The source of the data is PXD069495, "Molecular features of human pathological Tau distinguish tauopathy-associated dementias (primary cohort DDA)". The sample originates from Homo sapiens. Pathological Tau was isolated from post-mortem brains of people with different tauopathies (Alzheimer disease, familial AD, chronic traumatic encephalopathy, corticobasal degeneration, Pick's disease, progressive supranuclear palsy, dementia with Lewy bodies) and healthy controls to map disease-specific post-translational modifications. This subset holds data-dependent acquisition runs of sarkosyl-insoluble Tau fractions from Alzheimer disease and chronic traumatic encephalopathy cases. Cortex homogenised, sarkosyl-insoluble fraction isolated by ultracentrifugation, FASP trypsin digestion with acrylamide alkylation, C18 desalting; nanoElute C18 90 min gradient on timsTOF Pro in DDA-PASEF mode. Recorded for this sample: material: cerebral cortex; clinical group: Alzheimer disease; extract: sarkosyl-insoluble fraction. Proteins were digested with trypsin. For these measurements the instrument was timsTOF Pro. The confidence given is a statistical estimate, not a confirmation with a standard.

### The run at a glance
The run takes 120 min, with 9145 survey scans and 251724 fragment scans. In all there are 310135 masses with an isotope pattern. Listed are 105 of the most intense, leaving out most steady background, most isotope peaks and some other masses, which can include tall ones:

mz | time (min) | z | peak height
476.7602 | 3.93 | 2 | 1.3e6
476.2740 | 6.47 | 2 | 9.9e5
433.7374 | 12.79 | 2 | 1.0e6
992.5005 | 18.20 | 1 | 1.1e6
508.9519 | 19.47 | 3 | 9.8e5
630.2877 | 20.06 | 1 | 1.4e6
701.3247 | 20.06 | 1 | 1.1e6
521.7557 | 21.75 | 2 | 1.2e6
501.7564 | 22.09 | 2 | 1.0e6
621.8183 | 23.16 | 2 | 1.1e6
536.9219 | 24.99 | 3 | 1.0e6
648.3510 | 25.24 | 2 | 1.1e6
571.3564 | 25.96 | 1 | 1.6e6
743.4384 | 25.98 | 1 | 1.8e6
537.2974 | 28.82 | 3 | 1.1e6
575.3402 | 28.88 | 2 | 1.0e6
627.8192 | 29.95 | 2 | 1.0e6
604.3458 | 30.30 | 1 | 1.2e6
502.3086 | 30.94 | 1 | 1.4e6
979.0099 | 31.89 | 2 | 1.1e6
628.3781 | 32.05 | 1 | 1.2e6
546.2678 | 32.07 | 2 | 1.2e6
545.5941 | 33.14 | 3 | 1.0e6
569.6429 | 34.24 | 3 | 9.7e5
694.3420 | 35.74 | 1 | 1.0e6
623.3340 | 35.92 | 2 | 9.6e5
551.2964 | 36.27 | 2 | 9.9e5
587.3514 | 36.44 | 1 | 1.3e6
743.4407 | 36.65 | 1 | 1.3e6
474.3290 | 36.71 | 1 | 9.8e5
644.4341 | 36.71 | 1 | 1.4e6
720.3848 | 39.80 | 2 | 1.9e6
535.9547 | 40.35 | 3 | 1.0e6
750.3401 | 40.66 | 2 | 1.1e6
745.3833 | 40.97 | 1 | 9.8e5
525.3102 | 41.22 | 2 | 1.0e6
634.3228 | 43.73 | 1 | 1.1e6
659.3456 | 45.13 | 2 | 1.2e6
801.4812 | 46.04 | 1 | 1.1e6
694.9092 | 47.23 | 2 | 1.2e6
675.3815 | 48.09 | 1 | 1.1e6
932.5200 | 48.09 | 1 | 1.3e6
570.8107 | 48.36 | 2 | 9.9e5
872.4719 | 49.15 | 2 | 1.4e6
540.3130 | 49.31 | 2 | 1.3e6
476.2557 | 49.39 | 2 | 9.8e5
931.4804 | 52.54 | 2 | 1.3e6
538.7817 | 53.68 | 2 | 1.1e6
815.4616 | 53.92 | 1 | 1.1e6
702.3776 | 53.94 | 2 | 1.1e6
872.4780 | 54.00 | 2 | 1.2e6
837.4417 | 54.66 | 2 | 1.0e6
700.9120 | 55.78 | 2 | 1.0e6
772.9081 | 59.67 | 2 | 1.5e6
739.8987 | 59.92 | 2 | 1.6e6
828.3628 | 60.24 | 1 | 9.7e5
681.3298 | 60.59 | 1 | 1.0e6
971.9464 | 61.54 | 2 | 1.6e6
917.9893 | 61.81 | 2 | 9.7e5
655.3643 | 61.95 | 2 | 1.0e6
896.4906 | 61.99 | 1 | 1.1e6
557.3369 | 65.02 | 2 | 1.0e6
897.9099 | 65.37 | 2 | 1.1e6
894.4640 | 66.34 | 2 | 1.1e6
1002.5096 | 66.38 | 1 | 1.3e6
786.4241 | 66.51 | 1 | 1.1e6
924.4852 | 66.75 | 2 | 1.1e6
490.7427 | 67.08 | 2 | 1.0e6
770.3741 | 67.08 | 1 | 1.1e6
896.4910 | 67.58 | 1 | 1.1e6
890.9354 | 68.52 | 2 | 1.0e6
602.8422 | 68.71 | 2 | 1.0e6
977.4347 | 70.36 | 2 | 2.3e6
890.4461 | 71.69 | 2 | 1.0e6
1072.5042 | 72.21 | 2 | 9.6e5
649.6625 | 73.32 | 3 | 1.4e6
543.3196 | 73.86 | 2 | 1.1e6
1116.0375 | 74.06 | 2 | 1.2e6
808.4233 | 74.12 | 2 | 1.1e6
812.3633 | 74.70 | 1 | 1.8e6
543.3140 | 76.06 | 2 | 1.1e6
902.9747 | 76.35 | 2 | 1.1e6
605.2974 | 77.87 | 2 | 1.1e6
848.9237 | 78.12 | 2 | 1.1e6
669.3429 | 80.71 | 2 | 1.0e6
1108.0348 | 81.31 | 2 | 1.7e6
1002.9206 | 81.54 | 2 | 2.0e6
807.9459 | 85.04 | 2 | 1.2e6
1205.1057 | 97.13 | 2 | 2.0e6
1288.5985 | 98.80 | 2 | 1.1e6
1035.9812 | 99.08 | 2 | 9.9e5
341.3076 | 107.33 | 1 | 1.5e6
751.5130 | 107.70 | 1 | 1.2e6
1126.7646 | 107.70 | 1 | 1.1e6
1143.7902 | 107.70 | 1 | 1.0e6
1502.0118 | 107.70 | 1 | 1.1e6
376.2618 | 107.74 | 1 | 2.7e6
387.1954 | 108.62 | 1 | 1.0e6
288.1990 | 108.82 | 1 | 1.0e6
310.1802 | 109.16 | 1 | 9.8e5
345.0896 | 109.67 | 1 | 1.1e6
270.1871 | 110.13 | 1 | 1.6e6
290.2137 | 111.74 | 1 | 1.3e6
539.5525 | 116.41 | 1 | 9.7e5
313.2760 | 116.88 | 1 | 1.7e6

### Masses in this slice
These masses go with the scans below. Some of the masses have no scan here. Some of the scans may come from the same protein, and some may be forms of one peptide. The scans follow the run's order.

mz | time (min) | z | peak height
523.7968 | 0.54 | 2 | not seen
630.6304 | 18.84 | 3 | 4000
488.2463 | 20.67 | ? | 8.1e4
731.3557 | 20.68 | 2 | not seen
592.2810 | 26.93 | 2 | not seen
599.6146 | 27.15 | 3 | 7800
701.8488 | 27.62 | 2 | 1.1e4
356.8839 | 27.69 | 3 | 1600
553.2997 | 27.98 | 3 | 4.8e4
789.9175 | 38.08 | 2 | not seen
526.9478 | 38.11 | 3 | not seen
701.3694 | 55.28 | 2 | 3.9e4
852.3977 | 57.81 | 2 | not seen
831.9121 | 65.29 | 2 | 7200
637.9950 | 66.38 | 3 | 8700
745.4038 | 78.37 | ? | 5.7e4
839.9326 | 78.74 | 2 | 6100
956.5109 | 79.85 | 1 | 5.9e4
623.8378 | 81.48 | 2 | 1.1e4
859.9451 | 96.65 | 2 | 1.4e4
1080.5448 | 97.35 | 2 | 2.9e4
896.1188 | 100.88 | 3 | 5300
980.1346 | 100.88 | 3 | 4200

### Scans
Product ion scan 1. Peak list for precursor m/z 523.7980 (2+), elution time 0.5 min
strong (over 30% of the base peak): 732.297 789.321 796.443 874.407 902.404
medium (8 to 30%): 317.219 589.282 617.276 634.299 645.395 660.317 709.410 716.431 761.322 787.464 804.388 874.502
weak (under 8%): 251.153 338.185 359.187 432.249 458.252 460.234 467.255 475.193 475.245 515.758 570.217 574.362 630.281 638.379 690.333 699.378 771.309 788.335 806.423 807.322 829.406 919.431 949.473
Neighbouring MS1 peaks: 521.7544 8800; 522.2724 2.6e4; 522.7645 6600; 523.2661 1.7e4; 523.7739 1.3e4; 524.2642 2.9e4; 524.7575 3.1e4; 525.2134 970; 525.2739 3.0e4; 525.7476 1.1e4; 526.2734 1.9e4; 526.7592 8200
Identified fragments: y5 574.36, y6 645.40, y7 716.43, y8 787.46, y9 874.50
Peptide: ATSAAAALDKK
Probability: 0.90
Protein: Myosin-7B (MYH7B, A7E2Y1)

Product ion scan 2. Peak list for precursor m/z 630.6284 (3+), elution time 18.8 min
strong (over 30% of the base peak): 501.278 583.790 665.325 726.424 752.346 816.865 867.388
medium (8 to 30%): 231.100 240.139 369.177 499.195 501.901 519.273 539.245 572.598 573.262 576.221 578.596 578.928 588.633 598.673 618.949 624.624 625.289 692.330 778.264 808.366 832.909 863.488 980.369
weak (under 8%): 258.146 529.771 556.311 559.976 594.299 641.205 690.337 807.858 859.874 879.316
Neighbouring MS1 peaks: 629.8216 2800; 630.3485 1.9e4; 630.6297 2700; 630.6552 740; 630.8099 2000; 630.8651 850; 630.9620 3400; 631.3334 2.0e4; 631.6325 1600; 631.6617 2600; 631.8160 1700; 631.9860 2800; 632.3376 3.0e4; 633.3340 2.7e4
Identified fragments: y4 501.28, y6 726.42, y7 863.49, y8^2 519.27, y9^2 583.79, y10^2 665.33, y11^2 752.35, y12^2 816.87, y13^2 867.39, y13^3 578.60, b3 258.15, y12-18^2 807.86, y12-17^2 808.37, b3-18 240.14, b4-18 369.18, precursor-18^3 624.62, internal TE 231.10, internal C(+71.04)YEC(+71.04) 641.21, y13^3 M+1 578.93
Peptide: GVTEC(+71.04)YEC(+71.04)HPKPTQR
Probability: 0.99
Protein: SUMO-activating enzyme subunit 2 (UBA2, Q9UBT2)

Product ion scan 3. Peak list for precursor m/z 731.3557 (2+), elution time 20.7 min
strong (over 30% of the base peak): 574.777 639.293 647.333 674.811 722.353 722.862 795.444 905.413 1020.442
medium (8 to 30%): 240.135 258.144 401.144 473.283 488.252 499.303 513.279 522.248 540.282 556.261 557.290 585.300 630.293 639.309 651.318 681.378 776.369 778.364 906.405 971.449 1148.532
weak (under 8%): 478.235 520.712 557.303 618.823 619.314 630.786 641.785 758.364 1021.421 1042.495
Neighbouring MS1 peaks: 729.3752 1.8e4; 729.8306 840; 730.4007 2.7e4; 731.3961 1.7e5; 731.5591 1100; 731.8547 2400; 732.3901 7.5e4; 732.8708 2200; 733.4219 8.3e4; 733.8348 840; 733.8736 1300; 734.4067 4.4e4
Identified fragments: y4 473.28, y5 647.33, y6 776.37, y7 905.41, y8 1020.44, y9 1148.53, y9^2 574.78, y10^2 639.29, y11^2 674.81, b5 557.29, y5-17 630.29, y6-18 758.36, y10-17^2 630.79, precursor-18^2 722.35, internal EK-18 240.14, internal EK 258.14
Peptide: LAEKDEEC(+71.04)ANLR
Probability: 0.99
Protein: Myosin-7B (MYH7B, A7E2Y1)

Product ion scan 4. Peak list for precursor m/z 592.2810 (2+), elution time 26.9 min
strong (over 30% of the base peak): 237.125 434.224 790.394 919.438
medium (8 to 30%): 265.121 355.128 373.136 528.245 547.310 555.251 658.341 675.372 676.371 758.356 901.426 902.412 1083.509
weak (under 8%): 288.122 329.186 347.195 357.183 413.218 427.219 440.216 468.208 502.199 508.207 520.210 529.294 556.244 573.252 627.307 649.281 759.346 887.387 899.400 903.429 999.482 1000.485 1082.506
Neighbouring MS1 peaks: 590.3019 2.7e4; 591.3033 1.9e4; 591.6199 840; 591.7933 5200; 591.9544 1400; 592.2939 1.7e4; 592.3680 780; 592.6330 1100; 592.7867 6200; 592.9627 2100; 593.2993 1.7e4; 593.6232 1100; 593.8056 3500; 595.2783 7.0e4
Identified fragments: y3 347.20, y4 434.22, y5 547.31, y6 675.37, y7 790.39, y8 919.44, y9 1082.51, b2 265.12, y3-18 329.19, y5-18 529.29, y6-17 658.34, y8-18 901.43, y8-17 902.41, a2 237.13, internal SEA 288.12, internal EDQ-18 355.13, internal EDQ 373.14, y9 M+1 1083.51
Peptide: TYEDQLSEAK
Probability: 0.99
Protein: Myosin-7B (MYH7B, A7E2Y1)

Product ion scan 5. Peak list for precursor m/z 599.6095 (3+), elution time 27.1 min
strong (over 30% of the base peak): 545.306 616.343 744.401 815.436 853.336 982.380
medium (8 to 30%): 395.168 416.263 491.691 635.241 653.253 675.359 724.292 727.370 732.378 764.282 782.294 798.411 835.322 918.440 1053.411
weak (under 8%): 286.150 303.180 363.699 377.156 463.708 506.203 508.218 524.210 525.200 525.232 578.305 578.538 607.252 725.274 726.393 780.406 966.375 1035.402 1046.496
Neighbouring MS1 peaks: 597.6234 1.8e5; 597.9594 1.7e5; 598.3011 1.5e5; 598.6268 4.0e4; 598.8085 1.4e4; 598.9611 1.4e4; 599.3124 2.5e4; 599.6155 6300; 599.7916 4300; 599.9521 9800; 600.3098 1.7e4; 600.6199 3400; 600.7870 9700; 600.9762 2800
Identified fragments: y2 303.18, y3 416.26, y4 545.31, y5 616.34, y6 744.40, y7 815.44, b3 395.17, b4 524.21, b5 653.25, b6 782.29, b7 853.34, b8 982.38, b8^2 491.69, b9 1053.41, y2-17 286.15, y6-18 726.39, y6-17 727.37, y6-18^2 363.70, y7-17 798.41, b3-18 377.16, b4-18 506.20, b5-18 635.24, b6-18 764.28, b7-18 835.32, b9-18 1035.40
Peptide: EQHEEEAEAQAELQR
Probability: 0.99
Protein: Myosin-7B (MYH7B, A7E2Y1)

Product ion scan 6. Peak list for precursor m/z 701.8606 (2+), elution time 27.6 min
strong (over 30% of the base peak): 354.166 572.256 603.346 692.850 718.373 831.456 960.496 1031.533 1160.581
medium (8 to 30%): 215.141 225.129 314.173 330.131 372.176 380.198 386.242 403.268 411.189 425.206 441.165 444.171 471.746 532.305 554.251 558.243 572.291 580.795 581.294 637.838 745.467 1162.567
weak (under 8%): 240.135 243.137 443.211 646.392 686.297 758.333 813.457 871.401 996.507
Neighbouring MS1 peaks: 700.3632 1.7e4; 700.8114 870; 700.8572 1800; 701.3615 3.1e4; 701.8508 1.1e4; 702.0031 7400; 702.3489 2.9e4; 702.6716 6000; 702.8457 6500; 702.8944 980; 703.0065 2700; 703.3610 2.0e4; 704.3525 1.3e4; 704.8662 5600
Identified fragments: y3 403.27, y4 532.31, y5 603.35, y6 718.37, y7 831.46, y8 960.50, y9 1031.53, y10 1160.58, y10^2 580.80, b2 243.14, b3 372.18, b4 443.21, b5 572.26, b8 871.40, y3-17 386.24, y7-18 813.46, y8-18^2 471.75, y10-17^2 572.29, b3-18 354.17, b4-18 425.21, b5-18 554.25, a2 215.14, precursor-18^2 692.85, internal LEA 314.17, internal EAE 330.13, internal DAEQ 444.17, y10^2 M+1 581.29
Peptide: ELEAELDAEQKK
Probability: 0.99
Protein: Myosin-7B (MYH7B, A7E2Y1)

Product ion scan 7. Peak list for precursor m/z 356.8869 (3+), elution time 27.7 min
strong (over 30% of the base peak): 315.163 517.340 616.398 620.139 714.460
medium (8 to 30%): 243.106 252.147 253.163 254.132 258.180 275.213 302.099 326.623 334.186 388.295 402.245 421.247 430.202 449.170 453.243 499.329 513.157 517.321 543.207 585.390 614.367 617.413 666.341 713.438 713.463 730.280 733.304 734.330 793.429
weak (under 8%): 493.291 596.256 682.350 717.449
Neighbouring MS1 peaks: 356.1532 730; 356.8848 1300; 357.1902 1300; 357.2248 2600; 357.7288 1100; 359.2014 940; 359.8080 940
Identified fragments: y2 275.21, y3 388.30, y4 517.34, y5 616.40, y6 713.46, b2 243.11, b4 453.24, y2-17 258.18, y4-18 499.33
Peptide: NQLPVELKK
Probability: 0.99
Protein: Palmitoyl-protein thioesterase ABHD10, mitochondrial (ABHD10, Q9NUJ1)

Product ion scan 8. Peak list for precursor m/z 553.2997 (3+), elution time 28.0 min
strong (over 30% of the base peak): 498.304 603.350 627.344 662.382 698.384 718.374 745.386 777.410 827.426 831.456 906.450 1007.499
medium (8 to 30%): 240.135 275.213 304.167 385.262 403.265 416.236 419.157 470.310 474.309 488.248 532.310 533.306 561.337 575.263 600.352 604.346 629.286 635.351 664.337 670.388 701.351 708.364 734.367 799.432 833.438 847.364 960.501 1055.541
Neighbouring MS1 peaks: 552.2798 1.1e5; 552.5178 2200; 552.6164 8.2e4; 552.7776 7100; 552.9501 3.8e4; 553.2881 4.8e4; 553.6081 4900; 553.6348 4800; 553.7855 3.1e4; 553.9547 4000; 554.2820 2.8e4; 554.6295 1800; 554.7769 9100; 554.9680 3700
Relative to scan 6, the neutral mass is about 255.17 Da heavier. Recurring here: scan 6's y3, y4, y5, y6, y7 and y8. Moved by the same mass: scan 6's b2 to 498.30 (b4 here), b3 to 627.34 (b5 here), b4 to 698.38 (b6 here), b5 to 827.43 (b7 here).
Identified fragments: y2 275.21, y3 403.27, y4 532.31, y5 603.35, y6 718.37, y7 831.46, y7^2 416.24, y8 960.50, b4 498.30, b5 627.34, b6 698.38, b7 827.43, b9 1055.54, y6-17 701.35, a4 470.31, a6 670.39, a7 799.43
Peptide: VRELEAELDAEQKK
Probability: 0.99
Protein: Myosin-7B (MYH7B, A7E2Y1)
Apparently also in the isolation window: VTEDTSSVLR, charge 2, m/z 553.79; its peaks: y5 561.34, y6 662.38, y7 777.41, y8 906.45, y9 1007.50

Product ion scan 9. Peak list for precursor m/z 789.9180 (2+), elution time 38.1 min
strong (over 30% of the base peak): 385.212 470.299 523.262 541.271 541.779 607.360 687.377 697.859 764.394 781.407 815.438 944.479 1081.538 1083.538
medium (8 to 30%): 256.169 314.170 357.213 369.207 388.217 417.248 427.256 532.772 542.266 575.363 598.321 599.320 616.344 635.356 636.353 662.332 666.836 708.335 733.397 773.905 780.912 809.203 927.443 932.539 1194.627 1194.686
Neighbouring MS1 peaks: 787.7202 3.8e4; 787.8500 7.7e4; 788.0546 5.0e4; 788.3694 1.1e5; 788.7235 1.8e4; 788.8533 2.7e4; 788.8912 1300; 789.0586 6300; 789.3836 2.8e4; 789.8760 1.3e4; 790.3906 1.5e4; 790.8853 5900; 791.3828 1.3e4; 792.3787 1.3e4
Identified fragments: y3 417.25, y5 616.34, y6 687.38, y7 815.44, y8 944.48, y9 1081.54, y9^2 541.27, y10 1194.63, y11^2 662.33, y12^2 697.86, b3 256.17, b4 385.21, b6 635.36, b7 764.39, y5-18 598.32, y5-17 599.32, y8-17 927.44, a4 357.21, a6 607.36, precursor-18^2 780.91, precursor-17^2 781.41, internal AEL 314.17
Peptide: LAAELHEQAQALER
Probability: 0.99
Protein: Myosin-7B (MYH7B, A7E2Y1)

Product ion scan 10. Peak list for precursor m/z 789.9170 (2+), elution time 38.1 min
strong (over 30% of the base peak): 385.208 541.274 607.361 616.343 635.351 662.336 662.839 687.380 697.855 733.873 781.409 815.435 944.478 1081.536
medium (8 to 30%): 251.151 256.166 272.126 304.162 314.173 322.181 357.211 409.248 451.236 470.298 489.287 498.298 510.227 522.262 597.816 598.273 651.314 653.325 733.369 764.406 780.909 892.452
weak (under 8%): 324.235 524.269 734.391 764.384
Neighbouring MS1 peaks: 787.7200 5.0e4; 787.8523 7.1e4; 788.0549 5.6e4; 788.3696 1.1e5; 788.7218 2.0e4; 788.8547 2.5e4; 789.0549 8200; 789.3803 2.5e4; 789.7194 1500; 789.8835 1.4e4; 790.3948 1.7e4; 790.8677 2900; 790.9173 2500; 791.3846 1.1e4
Same precursor as scan 9 and at about the same time. Shared peaks include that scan's y5, y6, y7, y8, y9, y9^2, y11^2 and y12^2.
Identified fragments: y2 304.16, y5 616.34, y6 687.38, y7 815.44, y8 944.48, y9 1081.54, y9^2 541.27, y10^2 597.82, y11^2 662.34, y12^2 697.86, y13^2 733.37, b3 256.17, b4 385.21, b5 498.30, b6 635.35, b7 764.38, b8 892.45, y11-18^2 653.33, a4 357.21, a5 470.30, a6 607.36, precursor-18^2 780.91, precursor-17^2 781.41, internal LH 251.15, internal AAE 272.13, internal AEL 314.17, y11^2 M+1 662.84
Peptide: LAAELHEQAQALER
Probability: 0.99
Protein: Myosin-7B (MYH7B, A7E2Y1)

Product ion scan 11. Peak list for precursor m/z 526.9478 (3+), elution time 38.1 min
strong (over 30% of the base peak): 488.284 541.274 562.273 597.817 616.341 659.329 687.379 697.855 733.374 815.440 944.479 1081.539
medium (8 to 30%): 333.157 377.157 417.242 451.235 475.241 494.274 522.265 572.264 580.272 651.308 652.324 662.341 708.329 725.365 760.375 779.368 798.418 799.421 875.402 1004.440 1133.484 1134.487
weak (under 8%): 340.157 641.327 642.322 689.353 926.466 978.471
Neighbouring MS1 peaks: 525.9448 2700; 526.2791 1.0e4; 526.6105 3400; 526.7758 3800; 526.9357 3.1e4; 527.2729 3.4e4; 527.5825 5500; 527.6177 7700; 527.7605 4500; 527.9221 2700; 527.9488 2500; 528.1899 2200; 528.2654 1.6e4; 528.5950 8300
Same neutral mass as scan 9, at another charge and at about the same time. Recurring here: scan 9's y5, y6, y7, y8, y9, y9^2, y11^2 and y12^2.
Identified fragments: y3 417.24, y4 488.28, y5 616.34, y6 687.38, y7 815.44, y8 944.48, y9 1081.54, y9^2 541.27, y10^2 597.82, y11^2 662.34, y12^2 697.86, y13^2 733.37, y7-17 798.42, y8-18 926.47
Peptide: LAAELHEQAQALER
Probability: 0.99
Protein: Myosin-7B (MYH7B, A7E2Y1)
Apparently also in the isolation window: FANIEEDTPSYHR, charge 3, m/z 526.91; its peaks: b3 333.16, y3 475.24, y4 562.27, y5 659.33, y6 760.38, y7 875.40, y8 1004.44, y9 1133.48

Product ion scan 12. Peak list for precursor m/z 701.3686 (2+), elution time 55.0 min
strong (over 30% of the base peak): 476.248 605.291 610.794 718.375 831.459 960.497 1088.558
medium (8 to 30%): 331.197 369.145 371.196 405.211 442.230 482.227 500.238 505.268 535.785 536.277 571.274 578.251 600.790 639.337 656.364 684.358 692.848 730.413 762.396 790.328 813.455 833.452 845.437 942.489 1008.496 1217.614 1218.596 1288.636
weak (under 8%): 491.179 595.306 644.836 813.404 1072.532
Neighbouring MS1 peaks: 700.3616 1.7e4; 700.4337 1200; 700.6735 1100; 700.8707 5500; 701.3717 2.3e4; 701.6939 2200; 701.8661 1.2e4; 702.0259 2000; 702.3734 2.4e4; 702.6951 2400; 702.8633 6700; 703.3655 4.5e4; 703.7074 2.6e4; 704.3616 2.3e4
Identified fragments: y3 405.21, y4 476.25, y5 605.29, y6 718.38, y7 831.46, y8 960.50, y9 1088.56, y10 1217.61, y11 1288.64, b4 442.23, b5 571.27, b6 684.36, y7-18 813.46, y8-18 942.49, y9-18^2 535.79, y10-17^2 600.79, a6 656.36, precursor-17^2 692.85, internal QEL 371.20, internal EQEL 500.24
Peptide: LAEQELLEATER
Probability: 0.99
Protein: Myosin-7B (MYH7B, A7E2Y1)

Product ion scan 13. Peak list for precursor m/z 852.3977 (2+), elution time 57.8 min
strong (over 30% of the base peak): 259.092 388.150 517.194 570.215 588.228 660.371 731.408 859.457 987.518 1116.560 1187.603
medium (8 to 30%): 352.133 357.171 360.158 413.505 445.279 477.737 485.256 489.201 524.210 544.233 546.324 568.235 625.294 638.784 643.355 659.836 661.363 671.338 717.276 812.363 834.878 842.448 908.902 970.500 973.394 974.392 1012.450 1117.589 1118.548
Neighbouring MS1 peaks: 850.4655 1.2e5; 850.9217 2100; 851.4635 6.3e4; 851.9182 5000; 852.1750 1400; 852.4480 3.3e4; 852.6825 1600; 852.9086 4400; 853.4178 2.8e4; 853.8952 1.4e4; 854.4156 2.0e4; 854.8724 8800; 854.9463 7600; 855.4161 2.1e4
Identified fragments: y4 445.28, y5 546.32, y6 660.37, y7 731.41, y8 859.46, y9 987.52, y10 1116.56, y11 1187.60, b3 388.15, b4 517.19, b5 588.23, b6 717.28, b8 973.39, y8-17 842.45, y9-17 970.50, y9-18^2 485.26, b5-18 570.22, a3 360.16, a4 489.20, internal EE 259.09, b8 M+1 974.39
Peptide: (-17.03)-QFEEAEQQANTNLAK
Probability: 0.99
Protein: Myosin-7B (MYH7B, A7E2Y1)

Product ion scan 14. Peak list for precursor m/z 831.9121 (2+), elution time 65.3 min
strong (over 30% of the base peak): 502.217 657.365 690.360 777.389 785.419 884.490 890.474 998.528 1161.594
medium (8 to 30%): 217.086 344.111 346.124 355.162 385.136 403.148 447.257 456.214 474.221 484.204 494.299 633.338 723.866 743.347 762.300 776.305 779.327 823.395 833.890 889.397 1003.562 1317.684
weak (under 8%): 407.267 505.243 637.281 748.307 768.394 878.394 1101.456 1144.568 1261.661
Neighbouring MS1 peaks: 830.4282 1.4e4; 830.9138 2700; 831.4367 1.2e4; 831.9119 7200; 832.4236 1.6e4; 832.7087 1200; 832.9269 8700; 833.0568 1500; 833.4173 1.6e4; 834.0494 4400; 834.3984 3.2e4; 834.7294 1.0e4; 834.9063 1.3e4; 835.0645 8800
Identified fragments: y3 407.27, y4 494.30, y5 657.37, y6 785.42, y7 884.49, y8 998.53, y9 1161.59, y11 1317.68, y12^2 723.87, b2 217.09, b3 346.12, b4 403.15, b5 502.22, b7 779.33, b8 878.39, y6-17 768.39, y9-17 1144.57, b4-18 385.14, b5-18 484.20, b7-17 762.30, a5 474.22, precursor-17^2 823.40, internal YNVQ 505.24
Peptide: SEEGVYNVQYSFIK
Probability: 0.99
Protein: Palmitoyl-protein thioesterase ABHD10, mitochondrial (ABHD10, Q9NUJ1)

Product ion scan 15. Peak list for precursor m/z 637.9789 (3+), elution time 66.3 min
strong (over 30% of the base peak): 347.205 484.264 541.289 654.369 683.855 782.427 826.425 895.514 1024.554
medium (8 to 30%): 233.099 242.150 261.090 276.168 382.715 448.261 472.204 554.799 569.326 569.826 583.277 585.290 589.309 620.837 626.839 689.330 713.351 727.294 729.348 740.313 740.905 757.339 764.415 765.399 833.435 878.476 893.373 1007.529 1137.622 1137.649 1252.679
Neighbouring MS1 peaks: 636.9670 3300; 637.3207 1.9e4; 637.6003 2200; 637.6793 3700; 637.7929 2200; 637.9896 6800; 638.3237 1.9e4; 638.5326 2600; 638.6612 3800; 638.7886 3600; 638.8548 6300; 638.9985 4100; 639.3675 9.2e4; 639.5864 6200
Identified fragments: y2 276.17, y3 347.21, y4 484.26, y5 541.29, y6 654.37, y7 782.43, y8 895.51, y8^2 448.26, y9 1024.55, y10 1137.65, y10^2 569.33, y11 1252.68, y11^2 626.84, y12^2 683.86, y15^2 826.43, b2 261.09, y7-18 764.42, y7-17 765.40, y7-18^2 382.72, y8-17 878.48, y9-17 1007.53, a2 233.10, internal LQ 242.15, internal NDLE 472.20, y10^2 M+1 569.83
Peptide: MEGDLNDLELQLGHATR
Probability: 0.99
Protein: Myosin-7B (MYH7B, A7E2Y1)

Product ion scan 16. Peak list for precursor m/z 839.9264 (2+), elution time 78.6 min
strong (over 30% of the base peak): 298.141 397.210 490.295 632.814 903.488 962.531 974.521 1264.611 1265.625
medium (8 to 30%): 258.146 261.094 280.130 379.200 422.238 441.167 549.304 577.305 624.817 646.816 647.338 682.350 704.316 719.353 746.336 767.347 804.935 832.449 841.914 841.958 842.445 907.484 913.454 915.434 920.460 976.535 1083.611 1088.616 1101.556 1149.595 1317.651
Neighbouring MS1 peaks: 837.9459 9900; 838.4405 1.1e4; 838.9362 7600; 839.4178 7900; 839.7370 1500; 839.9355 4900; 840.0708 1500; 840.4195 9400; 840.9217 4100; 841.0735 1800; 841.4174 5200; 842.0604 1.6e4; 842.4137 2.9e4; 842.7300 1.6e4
Identified fragments: y4 490.30, y7 832.45, y8 903.49, y9 974.52, y12 1317.65
Peptide: MEVDDLAANVETLTR picked at isotope +2
Probability: 0.90
Protein: Myosin-7B (MYH7B, A7E2Y1)

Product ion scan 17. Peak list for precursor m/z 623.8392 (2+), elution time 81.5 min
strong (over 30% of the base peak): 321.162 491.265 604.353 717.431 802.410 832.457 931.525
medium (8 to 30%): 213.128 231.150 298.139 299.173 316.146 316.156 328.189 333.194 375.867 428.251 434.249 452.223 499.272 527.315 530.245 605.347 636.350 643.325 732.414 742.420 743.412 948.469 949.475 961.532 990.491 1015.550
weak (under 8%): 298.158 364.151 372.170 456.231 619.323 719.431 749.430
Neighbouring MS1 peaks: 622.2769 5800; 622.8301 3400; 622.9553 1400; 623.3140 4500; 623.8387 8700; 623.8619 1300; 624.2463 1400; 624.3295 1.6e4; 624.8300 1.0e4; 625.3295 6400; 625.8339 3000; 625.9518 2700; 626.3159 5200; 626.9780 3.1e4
Identified fragments: y2 321.16, y3 434.25, y4 491.27, y5 604.35, y6 717.43, y7 832.46, y8 931.53, b3 316.15, b5 530.25, b6 643.33, b3-18 298.14
Peptide: DSLVDIIGIC(+71.04)K
Probability: 0.99
Protein: Replication protein A 70 kDa DNA-binding subunit (RPA1, P27694)

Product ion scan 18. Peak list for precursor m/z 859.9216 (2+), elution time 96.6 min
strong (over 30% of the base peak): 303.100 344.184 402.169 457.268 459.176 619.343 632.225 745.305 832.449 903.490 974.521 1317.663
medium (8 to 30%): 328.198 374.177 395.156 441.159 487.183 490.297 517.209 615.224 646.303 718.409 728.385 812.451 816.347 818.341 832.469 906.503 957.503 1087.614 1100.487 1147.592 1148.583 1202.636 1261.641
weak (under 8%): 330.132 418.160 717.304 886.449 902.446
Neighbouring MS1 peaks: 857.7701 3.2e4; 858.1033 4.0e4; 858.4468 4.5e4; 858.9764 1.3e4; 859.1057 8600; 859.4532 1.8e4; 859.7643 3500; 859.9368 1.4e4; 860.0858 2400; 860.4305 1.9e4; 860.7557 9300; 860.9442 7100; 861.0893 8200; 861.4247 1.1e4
Identified fragments: y4 490.30, y5 619.34, y6 718.41, y7 832.45, y8 903.49, y9 974.52, y10 1087.61, y11 1202.64, y12 1317.66, b2 303.10, b3 402.17, b5 632.23, b6 745.31, b7 816.35, b10 1100.49, y8-17 886.45, y9-17 957.50, a3 374.18, internal VDD 330.13, internal ETL 344.18
Peptide: (+26.02)-M(+15.99)EVDDLAANVETLTR
Probability: 0.90
Protein: Myosin-7B (MYH7B, A7E2Y1)

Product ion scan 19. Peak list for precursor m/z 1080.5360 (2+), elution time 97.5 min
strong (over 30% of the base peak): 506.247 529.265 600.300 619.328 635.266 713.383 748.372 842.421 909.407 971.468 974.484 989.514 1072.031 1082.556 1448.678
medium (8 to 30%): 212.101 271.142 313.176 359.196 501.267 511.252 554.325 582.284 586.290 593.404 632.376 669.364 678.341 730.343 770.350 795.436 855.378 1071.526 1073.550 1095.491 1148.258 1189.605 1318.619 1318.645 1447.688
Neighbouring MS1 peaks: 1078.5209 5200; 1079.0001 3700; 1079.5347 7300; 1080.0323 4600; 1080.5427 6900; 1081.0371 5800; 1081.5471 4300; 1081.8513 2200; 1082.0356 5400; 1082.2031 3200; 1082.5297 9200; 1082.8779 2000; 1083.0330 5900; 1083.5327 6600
Identified fragments: y4 506.25, y5 619.33, y6 748.37, y9 989.51, y11 1189.61, y12 1318.65, y13 1447.69, b5 529.27, b6 600.30, b7 713.38, b8 842.42, b9 971.47, y3-18 359.20, y11-18^2 586.29, b5-18 511.25, b6-18 582.28, a5 501.27, precursor-18^2 1071.53, precursor-17^2 1072.03, internal QAA 271.14
Peptide: SEIQAALEEAEGALELEETK
Probability: 0.90
Protein: Myosin-7B (MYH7B, A7E2Y1)

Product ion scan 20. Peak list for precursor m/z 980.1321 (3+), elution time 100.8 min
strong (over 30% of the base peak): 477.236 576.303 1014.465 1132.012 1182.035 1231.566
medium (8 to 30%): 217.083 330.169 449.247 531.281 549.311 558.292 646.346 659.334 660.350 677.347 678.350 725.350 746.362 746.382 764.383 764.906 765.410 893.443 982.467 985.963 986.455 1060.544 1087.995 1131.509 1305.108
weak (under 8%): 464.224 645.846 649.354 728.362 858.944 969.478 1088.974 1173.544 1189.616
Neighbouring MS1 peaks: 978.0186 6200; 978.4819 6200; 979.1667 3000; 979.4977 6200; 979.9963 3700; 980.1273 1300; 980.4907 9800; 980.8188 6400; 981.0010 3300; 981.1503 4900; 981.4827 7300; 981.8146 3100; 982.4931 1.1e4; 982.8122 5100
Identified fragments: y7^2 449.25, y8 1060.54, y16^2 985.96, y17^2 1014.47, y18^2 1088.00, y19^2 1131.51, y20^2 1182.04, y21^2 1231.57, y22^2 1305.11, b2 217.08, b3 330.17, b4 477.24, b5 576.30, b6 677.35, b7 764.38, b5-18 558.29, b6-18 659.33, b7-18 746.38, b8-18 893.44, a6 649.35, y19^2 M+1 1132.01
Peptide: TDIFVTSFGPVSDHDMEYTIDVFFR
Probability: 0.90
Protein: Gamma-aminobutyric acid receptor subunit alpha-1 (GABRA1, P14867)

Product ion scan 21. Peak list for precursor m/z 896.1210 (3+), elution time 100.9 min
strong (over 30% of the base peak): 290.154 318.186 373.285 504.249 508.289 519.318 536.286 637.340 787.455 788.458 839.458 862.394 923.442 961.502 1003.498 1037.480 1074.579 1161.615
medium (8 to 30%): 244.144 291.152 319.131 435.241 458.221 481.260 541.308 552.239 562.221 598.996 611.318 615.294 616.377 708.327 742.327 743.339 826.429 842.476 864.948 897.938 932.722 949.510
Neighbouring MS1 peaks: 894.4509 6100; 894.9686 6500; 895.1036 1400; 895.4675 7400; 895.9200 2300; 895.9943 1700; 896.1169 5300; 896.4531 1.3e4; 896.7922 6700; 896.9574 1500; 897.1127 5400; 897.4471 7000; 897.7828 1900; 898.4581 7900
Identified fragments: y3 373.29, y7 787.46, y8 961.50, y8^2 481.26, y9 1074.58, y10 1161.62, b3 290.15, b5 536.29, b6 637.34, a5 508.29
Peptide: AFAFVTFADDQIAQSLC(+71.04)GEDLIIK
Probability: 0.90
Protein: TAR DNA-binding protein 43 (TARDBP, Q13148)

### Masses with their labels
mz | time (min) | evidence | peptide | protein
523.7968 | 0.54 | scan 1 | ATSAAAALDKK | MYH7B
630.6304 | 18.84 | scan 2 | GVTEC(+71.04)YEC(+71.04)HPKPTQR | UBA2
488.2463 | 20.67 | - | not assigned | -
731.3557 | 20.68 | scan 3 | LAEKDEEC(+71.04)ANLR | MYH7B
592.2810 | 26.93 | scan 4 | TYEDQLSEAK | MYH7B
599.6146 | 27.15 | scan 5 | EQHEEEAEAQAELQR | MYH7B
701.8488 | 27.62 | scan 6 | ELEAELDAEQKK | MYH7B
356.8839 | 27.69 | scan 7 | NQLPVELKK | ABHD10
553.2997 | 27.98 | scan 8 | VRELEAELDAEQKK | MYH7B
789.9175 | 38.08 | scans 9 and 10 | LAAELHEQAQALER | MYH7B
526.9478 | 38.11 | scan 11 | LAAELHEQAQALER | MYH7B
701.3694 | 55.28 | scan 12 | LAEQELLEATER | MYH7B
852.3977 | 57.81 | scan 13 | (-17.03)-QFEEAEQQANTNLAK | MYH7B
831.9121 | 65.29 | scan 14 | SEEGVYNVQYSFIK | ABHD10
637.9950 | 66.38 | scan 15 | MEGDLNDLELQLGHATR | MYH7B
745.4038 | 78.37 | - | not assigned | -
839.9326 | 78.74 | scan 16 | MEVDDLAANVETLTR picked at isotope +2 | MYH7B
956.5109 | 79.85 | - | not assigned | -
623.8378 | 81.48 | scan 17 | DSLVDIIGIC(+71.04)K | RPA1
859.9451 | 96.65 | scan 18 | (+26.02)-M(+15.99)EVDDLAANVETLTR | MYH7B
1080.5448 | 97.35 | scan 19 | SEIQAALEEAEGALELEETK | MYH7B
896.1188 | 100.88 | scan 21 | AFAFVTFADDQIAQSLC(+71.04)GEDLIIK | TARDBP
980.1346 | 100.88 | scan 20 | TDIFVTSFGPVSDHDMEYTIDVFFR | GABRA1

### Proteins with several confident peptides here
- Scans 1, 3, 4, 5, 6, 8, 9, 10, 11, 12, 13, 15, 16, 18 and 19: 12 peptides of Myosin-7B (MYH7B, A7E2Y1). These scans cover residues 1275-1289, 1300-1309, 1394-1408, 1484-1494, 1587-1606, 1625-1636, 1667-1683, 1712-1725, 1750-1761, 1868-1881 and 1930-1944 of its 1983 residues.
- Scans 7 and 14: 2 peptides of Palmitoyl-protein thioesterase ABHD10, mitochondrial (ABHD10, Q9NUJ1). These scans cover residues 187-195 and 210-223 of its 306 residues.